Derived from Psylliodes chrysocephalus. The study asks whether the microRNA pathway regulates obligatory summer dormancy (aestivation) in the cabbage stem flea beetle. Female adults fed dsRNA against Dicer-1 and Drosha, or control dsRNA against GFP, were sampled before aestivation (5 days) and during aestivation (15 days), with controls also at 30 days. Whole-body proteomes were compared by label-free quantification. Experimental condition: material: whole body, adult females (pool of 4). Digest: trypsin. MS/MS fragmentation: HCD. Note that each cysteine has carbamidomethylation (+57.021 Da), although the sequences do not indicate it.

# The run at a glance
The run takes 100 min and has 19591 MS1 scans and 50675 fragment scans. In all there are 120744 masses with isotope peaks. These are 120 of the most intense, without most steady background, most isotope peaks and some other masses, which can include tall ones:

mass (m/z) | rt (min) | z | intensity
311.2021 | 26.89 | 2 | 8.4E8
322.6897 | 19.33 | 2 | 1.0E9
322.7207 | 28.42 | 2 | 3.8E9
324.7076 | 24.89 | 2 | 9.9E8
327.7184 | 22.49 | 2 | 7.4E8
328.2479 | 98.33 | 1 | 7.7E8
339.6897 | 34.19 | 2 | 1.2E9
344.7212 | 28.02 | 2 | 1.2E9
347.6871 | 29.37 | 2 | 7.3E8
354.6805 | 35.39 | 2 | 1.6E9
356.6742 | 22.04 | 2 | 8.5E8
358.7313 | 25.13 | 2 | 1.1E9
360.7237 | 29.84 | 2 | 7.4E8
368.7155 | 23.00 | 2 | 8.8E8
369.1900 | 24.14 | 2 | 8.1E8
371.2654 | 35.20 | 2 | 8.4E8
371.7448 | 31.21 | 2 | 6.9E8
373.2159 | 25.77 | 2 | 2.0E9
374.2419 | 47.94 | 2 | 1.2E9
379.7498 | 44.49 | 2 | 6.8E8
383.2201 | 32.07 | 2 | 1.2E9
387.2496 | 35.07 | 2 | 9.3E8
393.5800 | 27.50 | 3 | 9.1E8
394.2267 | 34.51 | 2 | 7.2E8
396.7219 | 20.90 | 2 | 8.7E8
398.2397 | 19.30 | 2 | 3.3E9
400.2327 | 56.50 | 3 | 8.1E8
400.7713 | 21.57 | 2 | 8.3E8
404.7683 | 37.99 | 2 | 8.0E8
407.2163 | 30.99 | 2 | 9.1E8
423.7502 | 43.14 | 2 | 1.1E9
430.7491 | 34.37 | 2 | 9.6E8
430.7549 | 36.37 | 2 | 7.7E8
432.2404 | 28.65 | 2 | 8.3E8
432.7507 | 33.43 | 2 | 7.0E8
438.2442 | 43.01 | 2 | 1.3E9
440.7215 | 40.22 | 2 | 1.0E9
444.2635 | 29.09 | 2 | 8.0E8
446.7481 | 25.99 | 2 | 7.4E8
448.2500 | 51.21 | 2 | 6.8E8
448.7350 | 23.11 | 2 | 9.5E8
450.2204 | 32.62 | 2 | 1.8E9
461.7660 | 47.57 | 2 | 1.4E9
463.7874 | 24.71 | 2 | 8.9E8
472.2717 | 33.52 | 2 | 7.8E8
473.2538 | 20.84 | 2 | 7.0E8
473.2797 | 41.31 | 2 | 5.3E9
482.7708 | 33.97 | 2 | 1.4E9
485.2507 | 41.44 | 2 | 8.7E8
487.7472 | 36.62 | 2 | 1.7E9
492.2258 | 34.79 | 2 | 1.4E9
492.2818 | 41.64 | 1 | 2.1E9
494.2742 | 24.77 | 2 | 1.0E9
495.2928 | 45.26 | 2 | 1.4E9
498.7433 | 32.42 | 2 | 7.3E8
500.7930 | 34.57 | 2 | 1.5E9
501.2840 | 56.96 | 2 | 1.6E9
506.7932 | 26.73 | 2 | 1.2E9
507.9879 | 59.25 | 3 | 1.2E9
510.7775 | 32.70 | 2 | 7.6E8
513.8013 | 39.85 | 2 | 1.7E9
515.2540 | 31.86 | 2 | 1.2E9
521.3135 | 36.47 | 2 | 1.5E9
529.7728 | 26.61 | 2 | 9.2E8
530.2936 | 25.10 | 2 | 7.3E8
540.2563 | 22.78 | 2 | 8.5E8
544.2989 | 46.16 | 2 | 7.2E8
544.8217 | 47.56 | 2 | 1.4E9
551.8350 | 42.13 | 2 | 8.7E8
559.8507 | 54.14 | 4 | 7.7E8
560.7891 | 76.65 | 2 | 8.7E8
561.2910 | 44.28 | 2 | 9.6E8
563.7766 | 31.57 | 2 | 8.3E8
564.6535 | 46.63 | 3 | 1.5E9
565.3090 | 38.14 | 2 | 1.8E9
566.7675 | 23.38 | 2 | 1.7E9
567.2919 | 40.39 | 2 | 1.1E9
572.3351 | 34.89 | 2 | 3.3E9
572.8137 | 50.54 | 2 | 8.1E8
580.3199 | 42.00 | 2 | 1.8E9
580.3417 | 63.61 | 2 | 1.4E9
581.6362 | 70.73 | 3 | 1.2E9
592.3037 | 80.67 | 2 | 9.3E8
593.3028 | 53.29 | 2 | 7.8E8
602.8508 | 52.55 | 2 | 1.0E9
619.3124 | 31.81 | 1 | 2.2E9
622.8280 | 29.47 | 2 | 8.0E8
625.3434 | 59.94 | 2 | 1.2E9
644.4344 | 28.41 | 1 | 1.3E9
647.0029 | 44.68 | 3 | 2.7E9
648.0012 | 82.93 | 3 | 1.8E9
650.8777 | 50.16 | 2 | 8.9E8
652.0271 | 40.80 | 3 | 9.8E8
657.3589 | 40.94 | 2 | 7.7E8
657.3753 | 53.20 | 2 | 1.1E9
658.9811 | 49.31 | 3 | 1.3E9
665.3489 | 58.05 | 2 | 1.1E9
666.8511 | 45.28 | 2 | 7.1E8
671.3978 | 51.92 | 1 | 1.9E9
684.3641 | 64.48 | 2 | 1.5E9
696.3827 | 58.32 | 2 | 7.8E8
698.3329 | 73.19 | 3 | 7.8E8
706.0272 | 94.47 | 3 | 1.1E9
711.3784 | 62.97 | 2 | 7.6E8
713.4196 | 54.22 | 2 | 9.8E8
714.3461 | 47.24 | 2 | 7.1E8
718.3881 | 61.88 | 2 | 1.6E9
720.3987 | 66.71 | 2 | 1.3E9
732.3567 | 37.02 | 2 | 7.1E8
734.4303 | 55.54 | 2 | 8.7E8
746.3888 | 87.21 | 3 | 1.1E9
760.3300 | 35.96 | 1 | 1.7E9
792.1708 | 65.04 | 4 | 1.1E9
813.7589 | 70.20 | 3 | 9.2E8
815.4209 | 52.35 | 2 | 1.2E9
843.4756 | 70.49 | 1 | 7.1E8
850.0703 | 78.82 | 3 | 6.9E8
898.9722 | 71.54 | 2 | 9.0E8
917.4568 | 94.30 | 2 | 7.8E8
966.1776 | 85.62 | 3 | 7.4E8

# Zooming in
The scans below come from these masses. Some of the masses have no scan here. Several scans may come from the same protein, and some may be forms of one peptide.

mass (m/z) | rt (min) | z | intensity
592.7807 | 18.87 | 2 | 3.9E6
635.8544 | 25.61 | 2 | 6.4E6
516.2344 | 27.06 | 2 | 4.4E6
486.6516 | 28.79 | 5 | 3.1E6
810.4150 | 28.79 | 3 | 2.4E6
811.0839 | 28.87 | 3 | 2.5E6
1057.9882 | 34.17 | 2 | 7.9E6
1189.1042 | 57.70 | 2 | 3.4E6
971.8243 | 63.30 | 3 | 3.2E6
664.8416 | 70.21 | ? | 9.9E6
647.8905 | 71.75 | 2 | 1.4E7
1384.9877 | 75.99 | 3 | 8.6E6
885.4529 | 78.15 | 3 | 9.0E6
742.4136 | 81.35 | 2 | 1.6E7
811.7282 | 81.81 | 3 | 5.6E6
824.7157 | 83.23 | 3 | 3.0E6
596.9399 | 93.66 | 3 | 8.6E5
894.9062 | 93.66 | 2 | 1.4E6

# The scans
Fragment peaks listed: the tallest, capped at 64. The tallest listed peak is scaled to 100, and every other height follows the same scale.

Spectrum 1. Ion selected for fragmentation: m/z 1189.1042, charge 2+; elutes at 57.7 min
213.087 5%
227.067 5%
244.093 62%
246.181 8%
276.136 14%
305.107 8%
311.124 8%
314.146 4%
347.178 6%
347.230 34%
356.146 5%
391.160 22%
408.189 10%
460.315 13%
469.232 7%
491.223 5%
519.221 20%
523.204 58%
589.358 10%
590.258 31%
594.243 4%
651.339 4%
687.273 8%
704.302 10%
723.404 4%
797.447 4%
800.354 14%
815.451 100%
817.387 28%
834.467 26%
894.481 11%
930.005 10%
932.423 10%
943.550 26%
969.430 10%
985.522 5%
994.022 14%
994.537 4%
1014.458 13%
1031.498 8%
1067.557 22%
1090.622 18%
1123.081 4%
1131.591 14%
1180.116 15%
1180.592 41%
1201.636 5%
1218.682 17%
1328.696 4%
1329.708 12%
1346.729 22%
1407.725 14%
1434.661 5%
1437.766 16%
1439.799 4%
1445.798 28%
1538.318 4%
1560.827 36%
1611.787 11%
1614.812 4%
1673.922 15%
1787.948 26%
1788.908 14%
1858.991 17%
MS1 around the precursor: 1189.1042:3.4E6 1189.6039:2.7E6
Labelled peaks: y2 +VK = 246.181, y3 +T = 347.230, y4 +I = 460.315, y5 +E = 589.358, y7 +PE = 815.451, y8 +K = 943.550, y9 +F = 1090.622, y10 +Q = 1218.682, y11 +Q = 1346.729, y12 +V = 1445.798, y12++ = 723.404, y13 +D = 1560.827, y14 +L = 1673.922, y15 +N = 1787.948, y15++ = 894.481, y16 +A = 1858.991, y16++ = 930.005, y17++ +Q = 994.022, y18++ +F = 1067.557, y19++ +Q = 1131.591, b2 +DQ = 244.093, b3 +F = 391.160, b4 +Q = 519.221, b5 +A = 590.258, b6 +N = 704.302, b7 +L = 817.387, b8 +D = 932.423, b9 +V = 1031.498, b12 +QQF = 1434.661, y7-H2O = 797.447, y10-NH3 = 1201.636, y11-NH3 = 1329.708, y17-NH3++ = 985.522, y19-NH3++ = 1123.081, b2-NH3 = 227.067, b6-NH3 = 687.273, b7-NH3 = 800.354, b9-NH3 = 1014.458, a4 = 491.223, prec-H2O++ = 1180.116, prec-NH3++ = 1180.592, internal QF = 276.136, internal QAN = 314.146, internal PEE = 356.146, internal PEEI = 469.232
Possible peptides:
1. DQFQANLDVQQFKPEEITVK (very high, 99%)
From: SHSP domain-containing protein (PSYICH_LOCUS5538, A0A9P0CQM6)

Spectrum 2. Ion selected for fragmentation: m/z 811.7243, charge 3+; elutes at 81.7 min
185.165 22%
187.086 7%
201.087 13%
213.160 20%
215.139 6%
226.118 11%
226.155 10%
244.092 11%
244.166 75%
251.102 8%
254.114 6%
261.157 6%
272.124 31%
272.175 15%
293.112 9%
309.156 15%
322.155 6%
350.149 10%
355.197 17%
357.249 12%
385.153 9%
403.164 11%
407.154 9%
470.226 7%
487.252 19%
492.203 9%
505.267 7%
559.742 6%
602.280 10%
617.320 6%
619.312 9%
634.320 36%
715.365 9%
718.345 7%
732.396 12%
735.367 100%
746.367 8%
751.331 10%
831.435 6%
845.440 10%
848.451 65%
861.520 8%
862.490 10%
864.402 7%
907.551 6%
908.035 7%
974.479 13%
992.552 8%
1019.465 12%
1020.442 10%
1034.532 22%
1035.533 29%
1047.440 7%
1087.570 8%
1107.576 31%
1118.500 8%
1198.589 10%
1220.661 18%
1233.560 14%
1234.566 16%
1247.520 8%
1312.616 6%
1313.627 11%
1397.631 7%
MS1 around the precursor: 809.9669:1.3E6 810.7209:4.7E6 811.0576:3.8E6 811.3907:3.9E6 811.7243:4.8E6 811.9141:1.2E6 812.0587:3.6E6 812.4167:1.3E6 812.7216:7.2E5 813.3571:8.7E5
Labelled peaks: y2 +NK = 261.157, y5 +ENL = 617.320, y6 +E = 746.367, y7 +V = 845.440, y8 +E = 974.479, y9 +I = 1087.570, b9 = 1047.440, b10 +A = 1118.500, b11 +E = 1247.520
Possible peptides:
1. MPNFADIEEAEVIEVEENLNK (high, 90%)
From: Obscurin (PSYICH_LOCUS8494, A0A9P0GFX6)

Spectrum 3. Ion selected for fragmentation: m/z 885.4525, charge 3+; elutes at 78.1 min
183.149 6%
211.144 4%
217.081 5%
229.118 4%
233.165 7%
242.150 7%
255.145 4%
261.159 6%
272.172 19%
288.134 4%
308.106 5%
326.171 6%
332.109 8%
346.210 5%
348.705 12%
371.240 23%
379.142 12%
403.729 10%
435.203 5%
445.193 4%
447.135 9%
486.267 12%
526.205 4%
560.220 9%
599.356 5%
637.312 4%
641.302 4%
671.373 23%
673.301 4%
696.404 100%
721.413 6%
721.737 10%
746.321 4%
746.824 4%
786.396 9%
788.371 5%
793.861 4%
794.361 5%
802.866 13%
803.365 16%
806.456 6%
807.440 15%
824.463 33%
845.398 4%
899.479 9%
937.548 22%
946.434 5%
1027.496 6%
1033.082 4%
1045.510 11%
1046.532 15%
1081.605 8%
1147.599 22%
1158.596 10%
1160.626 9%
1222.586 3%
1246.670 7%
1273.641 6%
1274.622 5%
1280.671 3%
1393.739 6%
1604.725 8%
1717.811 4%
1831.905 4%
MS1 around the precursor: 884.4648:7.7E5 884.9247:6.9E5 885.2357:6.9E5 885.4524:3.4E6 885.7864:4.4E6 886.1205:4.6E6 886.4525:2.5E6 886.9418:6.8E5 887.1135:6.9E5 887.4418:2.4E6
Labelled peaks: y2 +PR = 272.172, y3 +V = 371.240, y4 +D = 486.267, y5 +I = 599.356, y6 +P = 696.404, y6++ = 348.705, y7 +Q = 824.463, y8 +L = 937.548, y11 +DDL = 1280.671, b2 +IF = 261.159, b5 +DQH = 641.302, b6 +F = 788.371, b7 +G = 845.398, b8 +T = 946.434, b9 +V = 1045.510, b10 +L = 1158.596, b11++ +D = 637.312, b14 +TDD = 1604.725, b14++ = 802.866, b15 +L = 1717.811, y2-NH3 = 255.145, y7-H2O = 806.456, y7-NH3 = 807.440, y7-H2O++ = 403.729, b9-H2O = 1027.496, b14-H2O++ = 793.861, b14-NH3++ = 794.361, a2 = 233.165, internal PI-CO = 183.149, internal PI = 211.144, internal DT = 217.081, internal LD = 229.118, internal LQ = 242.150, internal PID = 326.171, internal DTD = 332.109, internal LDTD = 445.193, internal DTDD = 447.135, b14++ isotope = 803.365
Possible peptides:
1. IFDQHFGTVLDTDDLLQPIDVPR (very high, 99%)
From: SHSP domain-containing protein (PSYICH_LOCUS5538, A0A9P0CQM6)
Looks chimeric with: AFCFVTFLDPEVAQK/2 at m/z 886.44, with y3 = 346.210, b3 = 379.142, y6 = 671.373, y7 = 786.396, y8 = 899.479, y10 = 1147.599, y11 = 1246.670, y12 = 1393.739

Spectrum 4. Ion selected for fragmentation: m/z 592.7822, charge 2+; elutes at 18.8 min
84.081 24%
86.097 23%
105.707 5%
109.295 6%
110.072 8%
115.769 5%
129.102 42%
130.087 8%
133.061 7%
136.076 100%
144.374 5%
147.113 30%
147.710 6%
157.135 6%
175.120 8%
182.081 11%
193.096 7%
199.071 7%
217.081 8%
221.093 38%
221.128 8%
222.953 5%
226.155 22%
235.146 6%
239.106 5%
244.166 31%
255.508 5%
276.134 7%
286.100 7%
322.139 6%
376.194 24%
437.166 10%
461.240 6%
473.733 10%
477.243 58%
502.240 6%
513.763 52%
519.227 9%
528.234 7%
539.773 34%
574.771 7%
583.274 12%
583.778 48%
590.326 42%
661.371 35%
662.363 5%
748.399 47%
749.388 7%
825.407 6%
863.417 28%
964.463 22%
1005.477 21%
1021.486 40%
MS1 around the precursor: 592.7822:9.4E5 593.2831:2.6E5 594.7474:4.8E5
Labelled peaks: y1 +R = 175.120, y4 +GGS = 376.194, y5 +T = 477.243, y6 +L = 590.326, y7 +A = 661.371, y8 +S = 748.399, y9 +D = 863.417, y10 +T = 964.463, y11 +G = 1021.486, b2 +YG = 221.093, b3 +T = 322.139, b4 +D = 437.166, y10-H2O++ = 473.733, y11-H2O++ = 502.240, a2 = 193.096, prec-H2O++ = 583.778, internal TD-H2O = 199.071, internal TD = 217.081, Imm-L/I = 86.097, Imm-Y = 136.076
Possible peptides:
1. YGTDSALTGGSR (very high, 99%)
From: Obscurin (PSYICH_LOCUS8494, A0A9P0GFX6)

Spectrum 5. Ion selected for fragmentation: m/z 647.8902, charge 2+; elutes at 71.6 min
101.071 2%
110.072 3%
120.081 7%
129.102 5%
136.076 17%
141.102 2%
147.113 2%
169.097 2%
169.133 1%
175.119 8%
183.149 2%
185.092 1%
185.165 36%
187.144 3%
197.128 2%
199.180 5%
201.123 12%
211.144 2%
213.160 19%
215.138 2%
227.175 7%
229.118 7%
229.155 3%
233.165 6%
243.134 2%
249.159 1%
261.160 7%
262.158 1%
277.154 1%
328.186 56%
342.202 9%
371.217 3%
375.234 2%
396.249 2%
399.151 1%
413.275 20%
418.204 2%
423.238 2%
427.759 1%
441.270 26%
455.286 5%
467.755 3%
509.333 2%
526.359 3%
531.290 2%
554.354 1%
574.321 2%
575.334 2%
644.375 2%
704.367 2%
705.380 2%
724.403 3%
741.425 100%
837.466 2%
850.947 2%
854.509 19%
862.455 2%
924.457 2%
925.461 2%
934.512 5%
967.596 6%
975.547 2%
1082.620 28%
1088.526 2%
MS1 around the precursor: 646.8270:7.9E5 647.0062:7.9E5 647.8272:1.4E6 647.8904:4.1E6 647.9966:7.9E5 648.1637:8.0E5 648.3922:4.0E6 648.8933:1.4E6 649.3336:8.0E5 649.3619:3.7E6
Labelled peaks: y1 +R = 175.119, y3 +NE = 418.204, y4 +L = 531.290, y5 +L = 644.375, y6 +P = 741.425, y6++ = 371.217, y7 +I = 854.509, y7++ = 427.759, y8 +I = 967.596, y9 +D = 1082.620, b2 +LV = 213.160, b3 +D = 328.186, b4 +I = 441.270, b5 +I = 554.354, y6-NH3 = 724.403, a2 = 185.165, a4 = 413.275, a5 = 526.359, internal IP-CO = 183.149, internal II-CO = 199.180, internal DI-CO = 201.123, internal IP = 211.144, internal II = 227.175, internal DI = 229.118, internal DII = 342.202
Possible peptides:
1. LVDIIPLLNER (very high, 99%)
From: Ubiquitin carboxyl-terminal hydrolase 7 (PSYICH_LOCUS1985, A0A9P0CJ07)

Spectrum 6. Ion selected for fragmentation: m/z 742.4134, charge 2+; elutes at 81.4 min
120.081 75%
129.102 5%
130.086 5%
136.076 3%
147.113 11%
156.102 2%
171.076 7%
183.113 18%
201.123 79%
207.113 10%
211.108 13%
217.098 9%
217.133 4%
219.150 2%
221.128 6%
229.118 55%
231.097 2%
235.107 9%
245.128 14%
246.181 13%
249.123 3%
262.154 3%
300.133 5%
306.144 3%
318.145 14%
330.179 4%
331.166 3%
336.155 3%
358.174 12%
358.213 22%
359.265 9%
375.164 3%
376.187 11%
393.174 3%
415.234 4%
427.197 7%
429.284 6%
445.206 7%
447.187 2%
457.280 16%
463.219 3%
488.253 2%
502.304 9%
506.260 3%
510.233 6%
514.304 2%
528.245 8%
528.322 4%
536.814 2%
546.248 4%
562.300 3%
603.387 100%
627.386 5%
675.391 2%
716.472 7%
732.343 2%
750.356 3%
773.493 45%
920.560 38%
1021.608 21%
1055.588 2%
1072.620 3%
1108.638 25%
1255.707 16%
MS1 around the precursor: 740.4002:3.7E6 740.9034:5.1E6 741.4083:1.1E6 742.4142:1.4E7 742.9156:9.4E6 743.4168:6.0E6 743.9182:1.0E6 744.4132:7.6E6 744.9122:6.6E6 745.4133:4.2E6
Labelled peaks: y1 +K = 147.113, y2 +V = 246.181, y3 +L = 359.265, y5 +PF = 603.387, y6 +I = 716.472, y7 +G = 773.493, y8 +F = 920.560, y9 +T = 1021.608, y10 +S = 1108.638, y11 +F = 1255.707, b2 +EV = 229.118, b3 +F = 376.187, b4 +S = 463.219, y1-H2O = 129.102, y1-NH3 = 130.086, y9-H2O++ = 502.304, b2-H2O = 211.108, b3-H2O = 358.174, b4-H2O = 445.206, a2 = 201.123, internal FS-CO = 207.113, internal FS-H2O = 217.098, internal PF-CO = 217.133, internal TF-CO = 221.128, internal FS = 235.107, internal PF = 245.128, internal TF = 249.123, internal TFG = 306.144, internal FST-H2O = 318.145, internal FST = 336.155, internal IPF = 358.213, internal STFG = 393.174, internal FGIP = 415.234, internal PFLV = 457.280, Imm-F = 120.081
Possible peptides:
1. EVFSTFGIPFLVK (very high, 99%)
From: Ubiquitin carboxyl-terminal hydrolase 7 (PSYICH_LOCUS1985, A0A9P0CJ07)

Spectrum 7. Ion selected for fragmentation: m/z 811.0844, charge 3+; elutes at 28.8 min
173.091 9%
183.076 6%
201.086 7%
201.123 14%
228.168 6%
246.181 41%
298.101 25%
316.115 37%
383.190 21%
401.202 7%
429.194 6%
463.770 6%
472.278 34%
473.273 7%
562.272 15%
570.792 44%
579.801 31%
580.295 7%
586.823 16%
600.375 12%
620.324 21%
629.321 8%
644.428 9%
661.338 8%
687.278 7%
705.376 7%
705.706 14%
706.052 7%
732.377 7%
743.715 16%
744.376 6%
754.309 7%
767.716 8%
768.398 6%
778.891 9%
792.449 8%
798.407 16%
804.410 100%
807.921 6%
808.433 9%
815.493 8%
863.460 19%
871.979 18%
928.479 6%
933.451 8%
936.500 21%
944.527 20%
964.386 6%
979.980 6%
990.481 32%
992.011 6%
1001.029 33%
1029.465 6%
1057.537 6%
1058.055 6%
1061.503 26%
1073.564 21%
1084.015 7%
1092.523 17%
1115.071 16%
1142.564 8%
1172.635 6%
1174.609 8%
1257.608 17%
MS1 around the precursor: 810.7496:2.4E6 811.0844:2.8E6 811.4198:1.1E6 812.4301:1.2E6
Labelled peaks: y2 +VK = 246.181, y4 +PE = 472.278, y5 +K = 600.375, y7 +SK = 815.493, y8 +E = 944.527, y9 +E = 1073.564, y10 +V = 1172.635, y10++ = 586.823, y14++ = 807.921, y15++ +K = 871.979, y16++ +E = 936.500, y17++ +E = 1001.029, y18+++ +I = 705.376, y19++ +D = 1115.071, y19+++ = 743.715, b2 +EA = 201.086, b3 +D = 316.115, b4 +I = 429.194, b6 +EE = 687.278, b9 +KVD = 1029.465, b11 +VE = 1257.608, b19++ = 1092.523, y2-H2O = 228.168, y8-H2O++ = 463.770, y15-NH3++ = 863.460, y17-H2O++ = 992.011, b2-H2O = 183.076, b3-H2O = 298.101, b19-NH3++ = 1084.015, a2 = 173.091, a4 = 401.202, prec-H2O+++ = 804.410, y18+++ isotope = 705.706
Possible peptides:
1. EADIEEKVDVEVEESKKPEVK via the M+2 peak (very high, 99%)
From: Obscurin (PSYICH_LOCUS8494, A0A9P0GFX6)

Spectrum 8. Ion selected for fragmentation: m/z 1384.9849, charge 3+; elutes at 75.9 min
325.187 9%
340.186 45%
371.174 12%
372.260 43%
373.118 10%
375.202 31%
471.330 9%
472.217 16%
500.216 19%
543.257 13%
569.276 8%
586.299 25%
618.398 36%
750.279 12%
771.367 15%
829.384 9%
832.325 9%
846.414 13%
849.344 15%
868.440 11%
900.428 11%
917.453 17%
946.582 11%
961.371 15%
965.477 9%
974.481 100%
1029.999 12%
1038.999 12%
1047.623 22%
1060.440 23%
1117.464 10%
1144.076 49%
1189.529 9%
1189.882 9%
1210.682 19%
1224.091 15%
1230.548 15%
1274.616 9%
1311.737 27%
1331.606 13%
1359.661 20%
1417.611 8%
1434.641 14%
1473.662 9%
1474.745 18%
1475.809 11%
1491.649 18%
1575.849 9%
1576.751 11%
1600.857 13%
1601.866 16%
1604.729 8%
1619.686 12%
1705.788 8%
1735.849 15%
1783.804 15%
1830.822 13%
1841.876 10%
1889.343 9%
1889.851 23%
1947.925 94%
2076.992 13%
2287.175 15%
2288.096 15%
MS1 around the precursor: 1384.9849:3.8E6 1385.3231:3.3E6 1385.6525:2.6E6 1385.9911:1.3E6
Labelled peaks: y3 +KPK = 372.260, y4 +V = 471.330, y5 +F = 618.398, y8 +NTI = 946.582, y9 +T = 1047.623, y10 +Y = 1210.682, y11 +T = 1311.737, y13 +TY = 1575.849, y14 +C = 1735.849, y14++ = 868.440, y16 +PD = 1947.925, y16++ = 974.481, y17 +E = 2076.992, y17++ = 1038.999, y19++ +PL = 1144.076, y20++ +C = 1224.091, y21++ +T = 1274.616, y23++ +GL = 1359.661, y30++ = 1783.804, b3 +FNL = 375.202, b5 +PN = 586.299, b7 +PY = 846.414, b8 +A = 917.453, b12 = 1434.641, b13 +G = 1491.649, b14 +L = 1604.729, b15 +T = 1705.788, y16-H2O++ = 965.477, y17-H2O++ = 1029.999, b5-NH3 = 569.276, b7-NH3 = 829.384, b8-NH3 = 900.428, b9-NH3 = 1060.440, b12-NH3 = 1417.611, b13-H2O = 1473.662, a14 = 1576.751, internal NLP = 325.187, internal PLE = 340.186, internal CPL = 371.174, internal PDC = 373.118, internal PNPY = 472.217, internal CPLE = 500.216, internal PNPYA = 543.257, internal PYACEE = 750.279
Possible peptides:
1. FNLPNPYACEEVGLTCPLEPDCTYTYTNTIFVKPK via the M+1 peak (very high, 98%)
From: MD-2-related lipid-recognition domain-containing protein (PSYICH_LOCUS7343, A0A9P0CQ94)

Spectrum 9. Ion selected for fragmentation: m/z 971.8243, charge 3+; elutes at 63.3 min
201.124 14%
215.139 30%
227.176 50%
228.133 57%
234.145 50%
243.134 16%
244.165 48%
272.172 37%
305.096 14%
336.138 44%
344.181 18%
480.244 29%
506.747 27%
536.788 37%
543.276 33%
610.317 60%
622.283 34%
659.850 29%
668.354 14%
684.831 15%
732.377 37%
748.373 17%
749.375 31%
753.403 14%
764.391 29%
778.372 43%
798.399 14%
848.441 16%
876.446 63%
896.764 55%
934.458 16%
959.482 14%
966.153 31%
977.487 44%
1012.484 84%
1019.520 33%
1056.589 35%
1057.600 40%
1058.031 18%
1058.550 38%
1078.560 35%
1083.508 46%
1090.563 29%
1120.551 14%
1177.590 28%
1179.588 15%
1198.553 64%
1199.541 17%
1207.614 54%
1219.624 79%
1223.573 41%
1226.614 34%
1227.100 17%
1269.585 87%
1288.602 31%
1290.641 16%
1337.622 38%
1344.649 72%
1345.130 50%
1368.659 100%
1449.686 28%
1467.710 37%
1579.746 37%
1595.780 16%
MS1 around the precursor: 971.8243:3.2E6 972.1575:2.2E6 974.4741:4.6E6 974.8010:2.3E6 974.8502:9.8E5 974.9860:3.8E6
Labelled peaks: y2 +SK = 234.145, y5 +SWD = 622.283, y7 +GV = 778.372, y9 +PH = 1012.484, y9++ = 506.747, y10 +A = 1083.508, y11 +D = 1198.553, y12 +A = 1269.585, y13 +V = 1368.659, y13++ = 684.831, y14 +V = 1467.710, y15 +Q = 1595.780, y15++ = 798.399, y19++ = 1019.520, y23++ = 1226.614, y24++ +K = 1290.641, b8 = 876.446, b9 +T = 977.487, b10 +L = 1090.563, b11 +E = 1219.624, b11++ = 610.317, b12++ +V = 659.850, y14-H2O = 1449.686, b9-H2O = 959.482, b9-H2O++ = 480.244, b10-H2O++ = 536.788, prec-NH3+++ = 966.153, internal IT = 215.139, internal VQ = 228.133, internal LE = 243.134, internal TLE = 344.181
Possible peptides:
1. GYIKDDAITLEVQVVADAPHGVSWDSK (very high, 99%)
From: Ubiquitin carboxyl-terminal hydrolase 7 (PSYICH_LOCUS1985, A0A9P0CJ07)

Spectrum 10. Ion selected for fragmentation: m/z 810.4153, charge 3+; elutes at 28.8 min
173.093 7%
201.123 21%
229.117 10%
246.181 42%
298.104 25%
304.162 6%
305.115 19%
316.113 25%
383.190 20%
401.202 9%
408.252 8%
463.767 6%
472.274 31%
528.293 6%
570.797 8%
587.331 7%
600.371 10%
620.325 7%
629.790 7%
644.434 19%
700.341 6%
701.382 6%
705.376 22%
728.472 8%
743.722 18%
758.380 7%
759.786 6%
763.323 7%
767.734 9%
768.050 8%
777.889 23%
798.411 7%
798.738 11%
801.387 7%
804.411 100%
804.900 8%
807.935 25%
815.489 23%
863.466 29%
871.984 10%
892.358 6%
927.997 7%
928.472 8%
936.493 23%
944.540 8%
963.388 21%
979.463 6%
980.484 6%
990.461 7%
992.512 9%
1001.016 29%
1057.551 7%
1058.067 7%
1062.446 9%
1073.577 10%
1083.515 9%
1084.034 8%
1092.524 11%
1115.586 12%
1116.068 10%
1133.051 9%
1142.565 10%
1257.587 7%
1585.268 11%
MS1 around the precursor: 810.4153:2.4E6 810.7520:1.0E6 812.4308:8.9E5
Labelled peaks: y2 +VK = 246.181, y4 +PE = 472.274, y5 +K = 600.371, y6 +K = 728.472, y7 +S = 815.489, y7++ = 408.252, y8 +E = 944.540, y9 +E = 1073.577, y14++ = 807.935, y15++ +K = 871.984, y16++ +E = 936.493, y17++ +E = 1001.016, y18++ +I = 1057.551, y18+++ = 705.376, y19+++ +D = 743.722, b3 +EAD = 316.113, b11 = 1257.587, b19++ = 1092.524, y8-H2O++ = 463.767, y9-H2O++ = 528.293, y15-NH3++ = 863.466, y16-NH3++ = 927.997, y17-NH3++ = 992.512, b3-H2O = 298.104, b19-H2O++ = 1083.515, b19-NH3++ = 1084.034, b20-H2O++ = 1133.051, a2 = 173.093, prec-H2O+++ = 804.411, internal DI-CO = 201.123, internal DI = 229.117
Possible peptides:
1. EADIEEKVDVEVEESKKPEVK (very high, 99%)
From: Obscurin (PSYICH_LOCUS8494, A0A9P0GFX6)

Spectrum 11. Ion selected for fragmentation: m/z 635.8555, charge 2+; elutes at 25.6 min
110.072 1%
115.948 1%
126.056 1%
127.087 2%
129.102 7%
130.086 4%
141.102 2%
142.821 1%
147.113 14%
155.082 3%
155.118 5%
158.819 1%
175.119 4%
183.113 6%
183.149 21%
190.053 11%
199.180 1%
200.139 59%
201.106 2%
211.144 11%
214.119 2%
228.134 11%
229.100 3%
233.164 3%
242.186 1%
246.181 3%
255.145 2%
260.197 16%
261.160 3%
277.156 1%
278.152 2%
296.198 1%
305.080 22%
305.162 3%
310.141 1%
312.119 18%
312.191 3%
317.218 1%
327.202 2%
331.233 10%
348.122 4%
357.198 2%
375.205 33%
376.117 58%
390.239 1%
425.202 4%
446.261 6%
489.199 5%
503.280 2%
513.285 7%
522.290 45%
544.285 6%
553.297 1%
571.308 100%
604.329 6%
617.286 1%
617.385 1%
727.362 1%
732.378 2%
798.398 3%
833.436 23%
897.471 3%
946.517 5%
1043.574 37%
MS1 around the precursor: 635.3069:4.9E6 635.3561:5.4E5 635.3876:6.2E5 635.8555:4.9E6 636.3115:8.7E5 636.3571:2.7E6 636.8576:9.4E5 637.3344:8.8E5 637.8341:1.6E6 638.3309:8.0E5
Labelled peaks: y1 +K = 147.113, y2 +V = 246.181, y3 +A = 317.218, y4 +E = 446.261, y5 +G = 503.280, y6 +T = 604.329, y8 +TQ = 833.436, y9 +I = 946.517, y10 +P = 1043.574, y10++ = 522.290, b2 +NI = 228.134, y1-H2O = 129.102, y1-NH3 = 130.086, y10-H2O++ = 513.285, a2 = 200.139, internal PIT = 312.191
Possible peptides:
1. NIPITQTGEAVK (very high, 99%)
From: SHSP domain-containing protein (PSYICH_LOCUS5538, A0A9P0CQM6)

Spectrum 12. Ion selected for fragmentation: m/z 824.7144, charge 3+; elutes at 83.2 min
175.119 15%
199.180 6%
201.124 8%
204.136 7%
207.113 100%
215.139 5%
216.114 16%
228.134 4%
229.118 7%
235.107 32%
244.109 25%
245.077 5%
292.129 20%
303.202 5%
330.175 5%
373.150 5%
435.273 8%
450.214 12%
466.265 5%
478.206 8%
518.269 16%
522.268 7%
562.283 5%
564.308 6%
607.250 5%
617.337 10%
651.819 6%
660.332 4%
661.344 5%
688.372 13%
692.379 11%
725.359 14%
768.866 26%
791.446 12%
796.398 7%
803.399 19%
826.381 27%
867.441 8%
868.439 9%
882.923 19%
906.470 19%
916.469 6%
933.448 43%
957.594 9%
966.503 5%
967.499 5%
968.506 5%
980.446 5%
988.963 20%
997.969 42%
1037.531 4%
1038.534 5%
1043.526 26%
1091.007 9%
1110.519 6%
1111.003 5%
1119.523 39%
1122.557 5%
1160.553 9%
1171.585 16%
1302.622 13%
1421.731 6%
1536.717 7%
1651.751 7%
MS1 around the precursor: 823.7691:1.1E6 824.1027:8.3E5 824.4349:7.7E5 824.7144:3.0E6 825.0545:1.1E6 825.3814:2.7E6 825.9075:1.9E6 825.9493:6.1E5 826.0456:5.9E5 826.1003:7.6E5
Labelled peaks: y1 +R = 175.119, y3 +FL = 435.273, y4 +E = 564.308, y5 +Q = 692.379, y6 +V = 791.446, y7 +D = 906.470, y8 +H = 1043.526, y8++ = 522.268, y9 +Q = 1171.585, y10 +M = 1302.622, y10++ = 651.819, y11++ +F = 725.359, y12 +S = 1536.717, y12++ = 768.866, y13 +D = 1651.751, y13++ = 826.381, y14++ +L = 882.923, y15++ +T = 933.448, y16++ +E = 997.969, y17++ +W = 1091.007, y18++ +G = 1119.523, b2 +SF = 235.107, b3 +G = 292.129, b4 +W = 478.206, b5 +E = 607.250, y16-H2O++ = 988.963, y18-H2O++ = 1110.519, y18-NH3++ = 1111.003, a2 = 207.113, a4 = 450.214, internal LD-CO = 201.124, internal TL = 215.139, internal GW-CO = 216.114, internal VQ = 228.134, internal LD = 229.118, internal GW = 244.109, internal GWE = 373.150
Possible peptides:
1. SFGWETLDSFMQHDVQEFLR (very high, 99%)
From: Ubiquitin carboxyl-terminal hydrolase 7 (PSYICH_LOCUS1985, A0A9P0CJ07)

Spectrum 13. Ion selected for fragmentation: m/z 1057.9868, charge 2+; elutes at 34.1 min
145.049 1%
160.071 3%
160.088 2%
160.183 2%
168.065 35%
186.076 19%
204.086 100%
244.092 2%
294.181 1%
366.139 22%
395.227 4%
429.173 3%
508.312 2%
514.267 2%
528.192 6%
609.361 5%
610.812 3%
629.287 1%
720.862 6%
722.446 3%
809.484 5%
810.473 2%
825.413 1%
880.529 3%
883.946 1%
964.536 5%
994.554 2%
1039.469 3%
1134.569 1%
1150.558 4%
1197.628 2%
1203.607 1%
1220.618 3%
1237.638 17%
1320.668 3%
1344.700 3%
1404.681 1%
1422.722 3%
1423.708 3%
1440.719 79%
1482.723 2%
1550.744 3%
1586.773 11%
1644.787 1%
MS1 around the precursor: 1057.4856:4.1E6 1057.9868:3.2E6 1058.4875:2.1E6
Labelled peaks: y2 +FK = 294.181, y3 +T = 395.227, y4 +I = 508.312, y5 +T = 609.361, y6 +L = 722.446, y7 +S = 809.484, y9 +NA = 994.554, b2 +NE = 244.092, b4 +NA = 429.173, b6 +SL = 629.287, b8-H2O = 825.413, HexNAc-2H2O oxonium = 168.065, HexNAc-H2O oxonium = 186.076, HexNAc oxonium = 204.086, HexHexNAc oxonium = 366.139, Hex2HexNAc oxonium = 528.192, Y1++ = 720.862, Y0 = 1237.638, Y1 = 1440.719, Y1+Fuc = 1586.773
Possible peptides:
1. NEN[+876.3223]ASLTITFK via the M+1 peak (high, 90%)
From: MD-2-related lipid-recognition domain-containing protein (PSYICH_LOCUS7343, A0A9P0CQ94)

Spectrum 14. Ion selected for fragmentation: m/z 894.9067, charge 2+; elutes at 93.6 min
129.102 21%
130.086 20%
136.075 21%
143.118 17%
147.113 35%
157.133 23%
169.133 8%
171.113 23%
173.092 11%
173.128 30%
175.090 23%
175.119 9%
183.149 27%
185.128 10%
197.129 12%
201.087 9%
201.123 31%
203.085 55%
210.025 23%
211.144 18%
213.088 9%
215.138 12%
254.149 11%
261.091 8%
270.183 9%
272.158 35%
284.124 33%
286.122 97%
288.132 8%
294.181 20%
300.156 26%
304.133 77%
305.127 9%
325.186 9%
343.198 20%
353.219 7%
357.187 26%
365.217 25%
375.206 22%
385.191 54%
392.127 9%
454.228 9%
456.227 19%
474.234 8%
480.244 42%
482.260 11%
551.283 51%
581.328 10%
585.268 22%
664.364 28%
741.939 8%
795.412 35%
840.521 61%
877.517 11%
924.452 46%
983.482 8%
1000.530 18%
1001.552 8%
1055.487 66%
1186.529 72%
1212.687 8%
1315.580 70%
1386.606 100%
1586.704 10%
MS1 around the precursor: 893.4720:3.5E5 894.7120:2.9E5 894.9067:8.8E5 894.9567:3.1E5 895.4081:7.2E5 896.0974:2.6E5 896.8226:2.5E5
Labelled peaks: y1 +K = 147.113, y2 +F = 294.181, y3 +A = 365.217, y4 +D = 480.244, y5 +A = 551.283, y6 +L = 664.364, y7 +M = 795.412, y8 +E = 924.452, y9 +M = 1055.487, y10 +M = 1186.529, y11 +E = 1315.580, y12 +A = 1386.606, y14 +TV = 1586.704, b2 +MA = 203.085, b3 +T = 304.133, b5 +VA = 474.234, y1-H2O = 129.102, y1-NH3 = 130.086, b3-H2O = 286.122, b4-H2O = 385.191, b5-H2O = 456.227, b6-H2O = 585.268, a2 = 175.090, internal VA-CO = 143.118, internal LA-CO = 157.133, internal VA = 171.113, internal AT = 173.092, internal TV-CO = 173.128, internal LA = 185.128, internal AE = 201.087, internal TV = 201.123, internal ATV-H2O = 254.149, internal EM = 261.091, internal ATV = 272.158, internal VAE = 300.156, internal ATVA = 343.198
Possible peptides:
1. MATVAEMMEMLADAFK (very high, 99%)
From: Ubiquitin carboxyl-terminal hydrolase 7 (PSYICH_LOCUS1985, A0A9P0CJ07)

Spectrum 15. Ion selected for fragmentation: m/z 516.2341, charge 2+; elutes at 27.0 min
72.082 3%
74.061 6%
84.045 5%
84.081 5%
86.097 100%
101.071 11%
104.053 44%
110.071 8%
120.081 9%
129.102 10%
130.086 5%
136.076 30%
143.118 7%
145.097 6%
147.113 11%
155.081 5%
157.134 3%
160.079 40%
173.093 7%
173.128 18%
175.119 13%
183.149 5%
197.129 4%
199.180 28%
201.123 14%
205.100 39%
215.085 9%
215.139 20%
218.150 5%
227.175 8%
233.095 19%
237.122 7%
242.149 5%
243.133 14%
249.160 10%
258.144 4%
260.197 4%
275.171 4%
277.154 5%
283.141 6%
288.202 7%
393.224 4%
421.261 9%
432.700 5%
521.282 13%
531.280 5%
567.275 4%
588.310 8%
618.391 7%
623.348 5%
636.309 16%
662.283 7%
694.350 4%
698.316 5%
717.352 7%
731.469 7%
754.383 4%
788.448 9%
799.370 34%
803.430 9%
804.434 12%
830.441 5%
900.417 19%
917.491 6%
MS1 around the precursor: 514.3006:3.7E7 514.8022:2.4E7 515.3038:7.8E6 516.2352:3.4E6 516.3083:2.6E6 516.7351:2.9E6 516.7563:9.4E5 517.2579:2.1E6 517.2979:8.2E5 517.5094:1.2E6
Labelled peaks: y1 +R = 175.119, y3 +FA = 393.224, y4 +Q = 521.282, y5 +D = 636.309, y6 +Y = 799.370, y7 +T = 900.417, b2 +MT = 233.095, b2-H2O = 215.085, a2 = 205.100, Imm-T = 74.061, Imm-Q-NH3 = 84.045, Imm-Q = 101.071, Imm-M = 104.053, Imm-F = 120.081, Imm-Y = 136.076
Possible peptides:
1. MTYDQFAR (very high, 99%)
From: Ubiquitin carboxyl-terminal hydrolase 7 (PSYICH_LOCUS1985, A0A9P0CJ07)

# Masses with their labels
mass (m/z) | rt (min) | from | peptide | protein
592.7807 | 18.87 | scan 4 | YGTDSALTGGSR | Obscurin (A0A9P0GFX6)
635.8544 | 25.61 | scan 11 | NIPITQTGEAVK | SHSP domain-containing protein (A0A9P0CQM6)
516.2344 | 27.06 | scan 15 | MTYDQFAR | Ubiquitin carboxyl-terminal hydrolase 7 (A0A9P0CJ07)
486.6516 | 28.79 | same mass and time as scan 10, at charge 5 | EADIEEKVDVEVEESKKPEVK | Obscurin (A0A9P0GFX6)
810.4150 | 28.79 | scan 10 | EADIEEKVDVEVEESKKPEVK | Obscurin (A0A9P0GFX6)
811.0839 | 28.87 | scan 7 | EADIEEKVDVEVEESKKPEVK via the M+2 peak | Obscurin (A0A9P0GFX6)
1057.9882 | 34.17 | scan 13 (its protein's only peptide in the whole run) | NEN[+876.3223]ASLTITFK via the M+1 peak | MD-2-related lipid-recognition domain-containing protein (A0A9P0CQ94) (rests on one peptide)
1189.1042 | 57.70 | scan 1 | DQFQANLDVQQFKPEEITVK | SHSP domain-containing protein (A0A9P0CQM6)
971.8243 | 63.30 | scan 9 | GYIKDDAITLEVQVVADAPHGVSWDSK | Ubiquitin carboxyl-terminal hydrolase 7 (A0A9P0CJ07)
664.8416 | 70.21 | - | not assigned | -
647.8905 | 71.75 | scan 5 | LVDIIPLLNER | Ubiquitin carboxyl-terminal hydrolase 7 (A0A9P0CJ07)
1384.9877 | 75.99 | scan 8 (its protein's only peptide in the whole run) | FNLPNPYACEEVGLTCPLEPDCTYTYTNTIFVKPK via the M+1 peak | MD-2-related lipid-recognition domain-containing protein (A0A9P0CQ94) (rests on one peptide)
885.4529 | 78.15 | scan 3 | IFDQHFGTVLDTDDLLQPIDVPR | SHSP domain-containing protein (A0A9P0CQM6)
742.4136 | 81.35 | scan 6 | EVFSTFGIPFLVK | Ubiquitin carboxyl-terminal hydrolase 7 (A0A9P0CJ07)
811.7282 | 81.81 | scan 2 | MPNFADIEEAEVIEVEENLNK | Obscurin (A0A9P0GFX6)
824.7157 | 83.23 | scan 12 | SFGWETLDSFMQHDVQEFLR | Ubiquitin carboxyl-terminal hydrolase 7 (A0A9P0CJ07)
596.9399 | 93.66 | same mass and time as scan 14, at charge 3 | MATVAEMMEMLADAFK | Ubiquitin carboxyl-terminal hydrolase 7 (A0A9P0CJ07)
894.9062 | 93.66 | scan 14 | MATVAEMMEMLADAFK | Ubiquitin carboxyl-terminal hydrolase 7 (A0A9P0CJ07)

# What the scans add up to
- Scans 1, 3 and 11: 3 peptides of SHSP domain-containing protein (PSYICH_LOCUS5538, A0A9P0CQM6). These scans cover residues 25-47, 78-97 and 164-175 of its 186 residues.
- Scans 2, 4, 7 and 10: 3 peptides of Obscurin (PSYICH_LOCUS8494, A0A9P0GFX6). These scans cover residues 509-520, 1747-1767 and 1808-1828 of its 4436 residues.
- Scans 5, 6, 9, 12, 14 and 15: 6 peptides of Ubiquitin carboxyl-terminal hydrolase 7 (PSYICH_LOCUS1985, A0A9P0CJ07). These scans cover residues 198-224, 298-317, 617-632, 729-739, 832-839 and 1013-1025 of its 1118 residues.
- Scans 8 and 13: 2 peptides of MD-2-related lipid-recognition domain-containing protein (PSYICH_LOCUS7343, A0A9P0CQ94). These scans cover residues 56-66 and 89-123 of its 159 residues.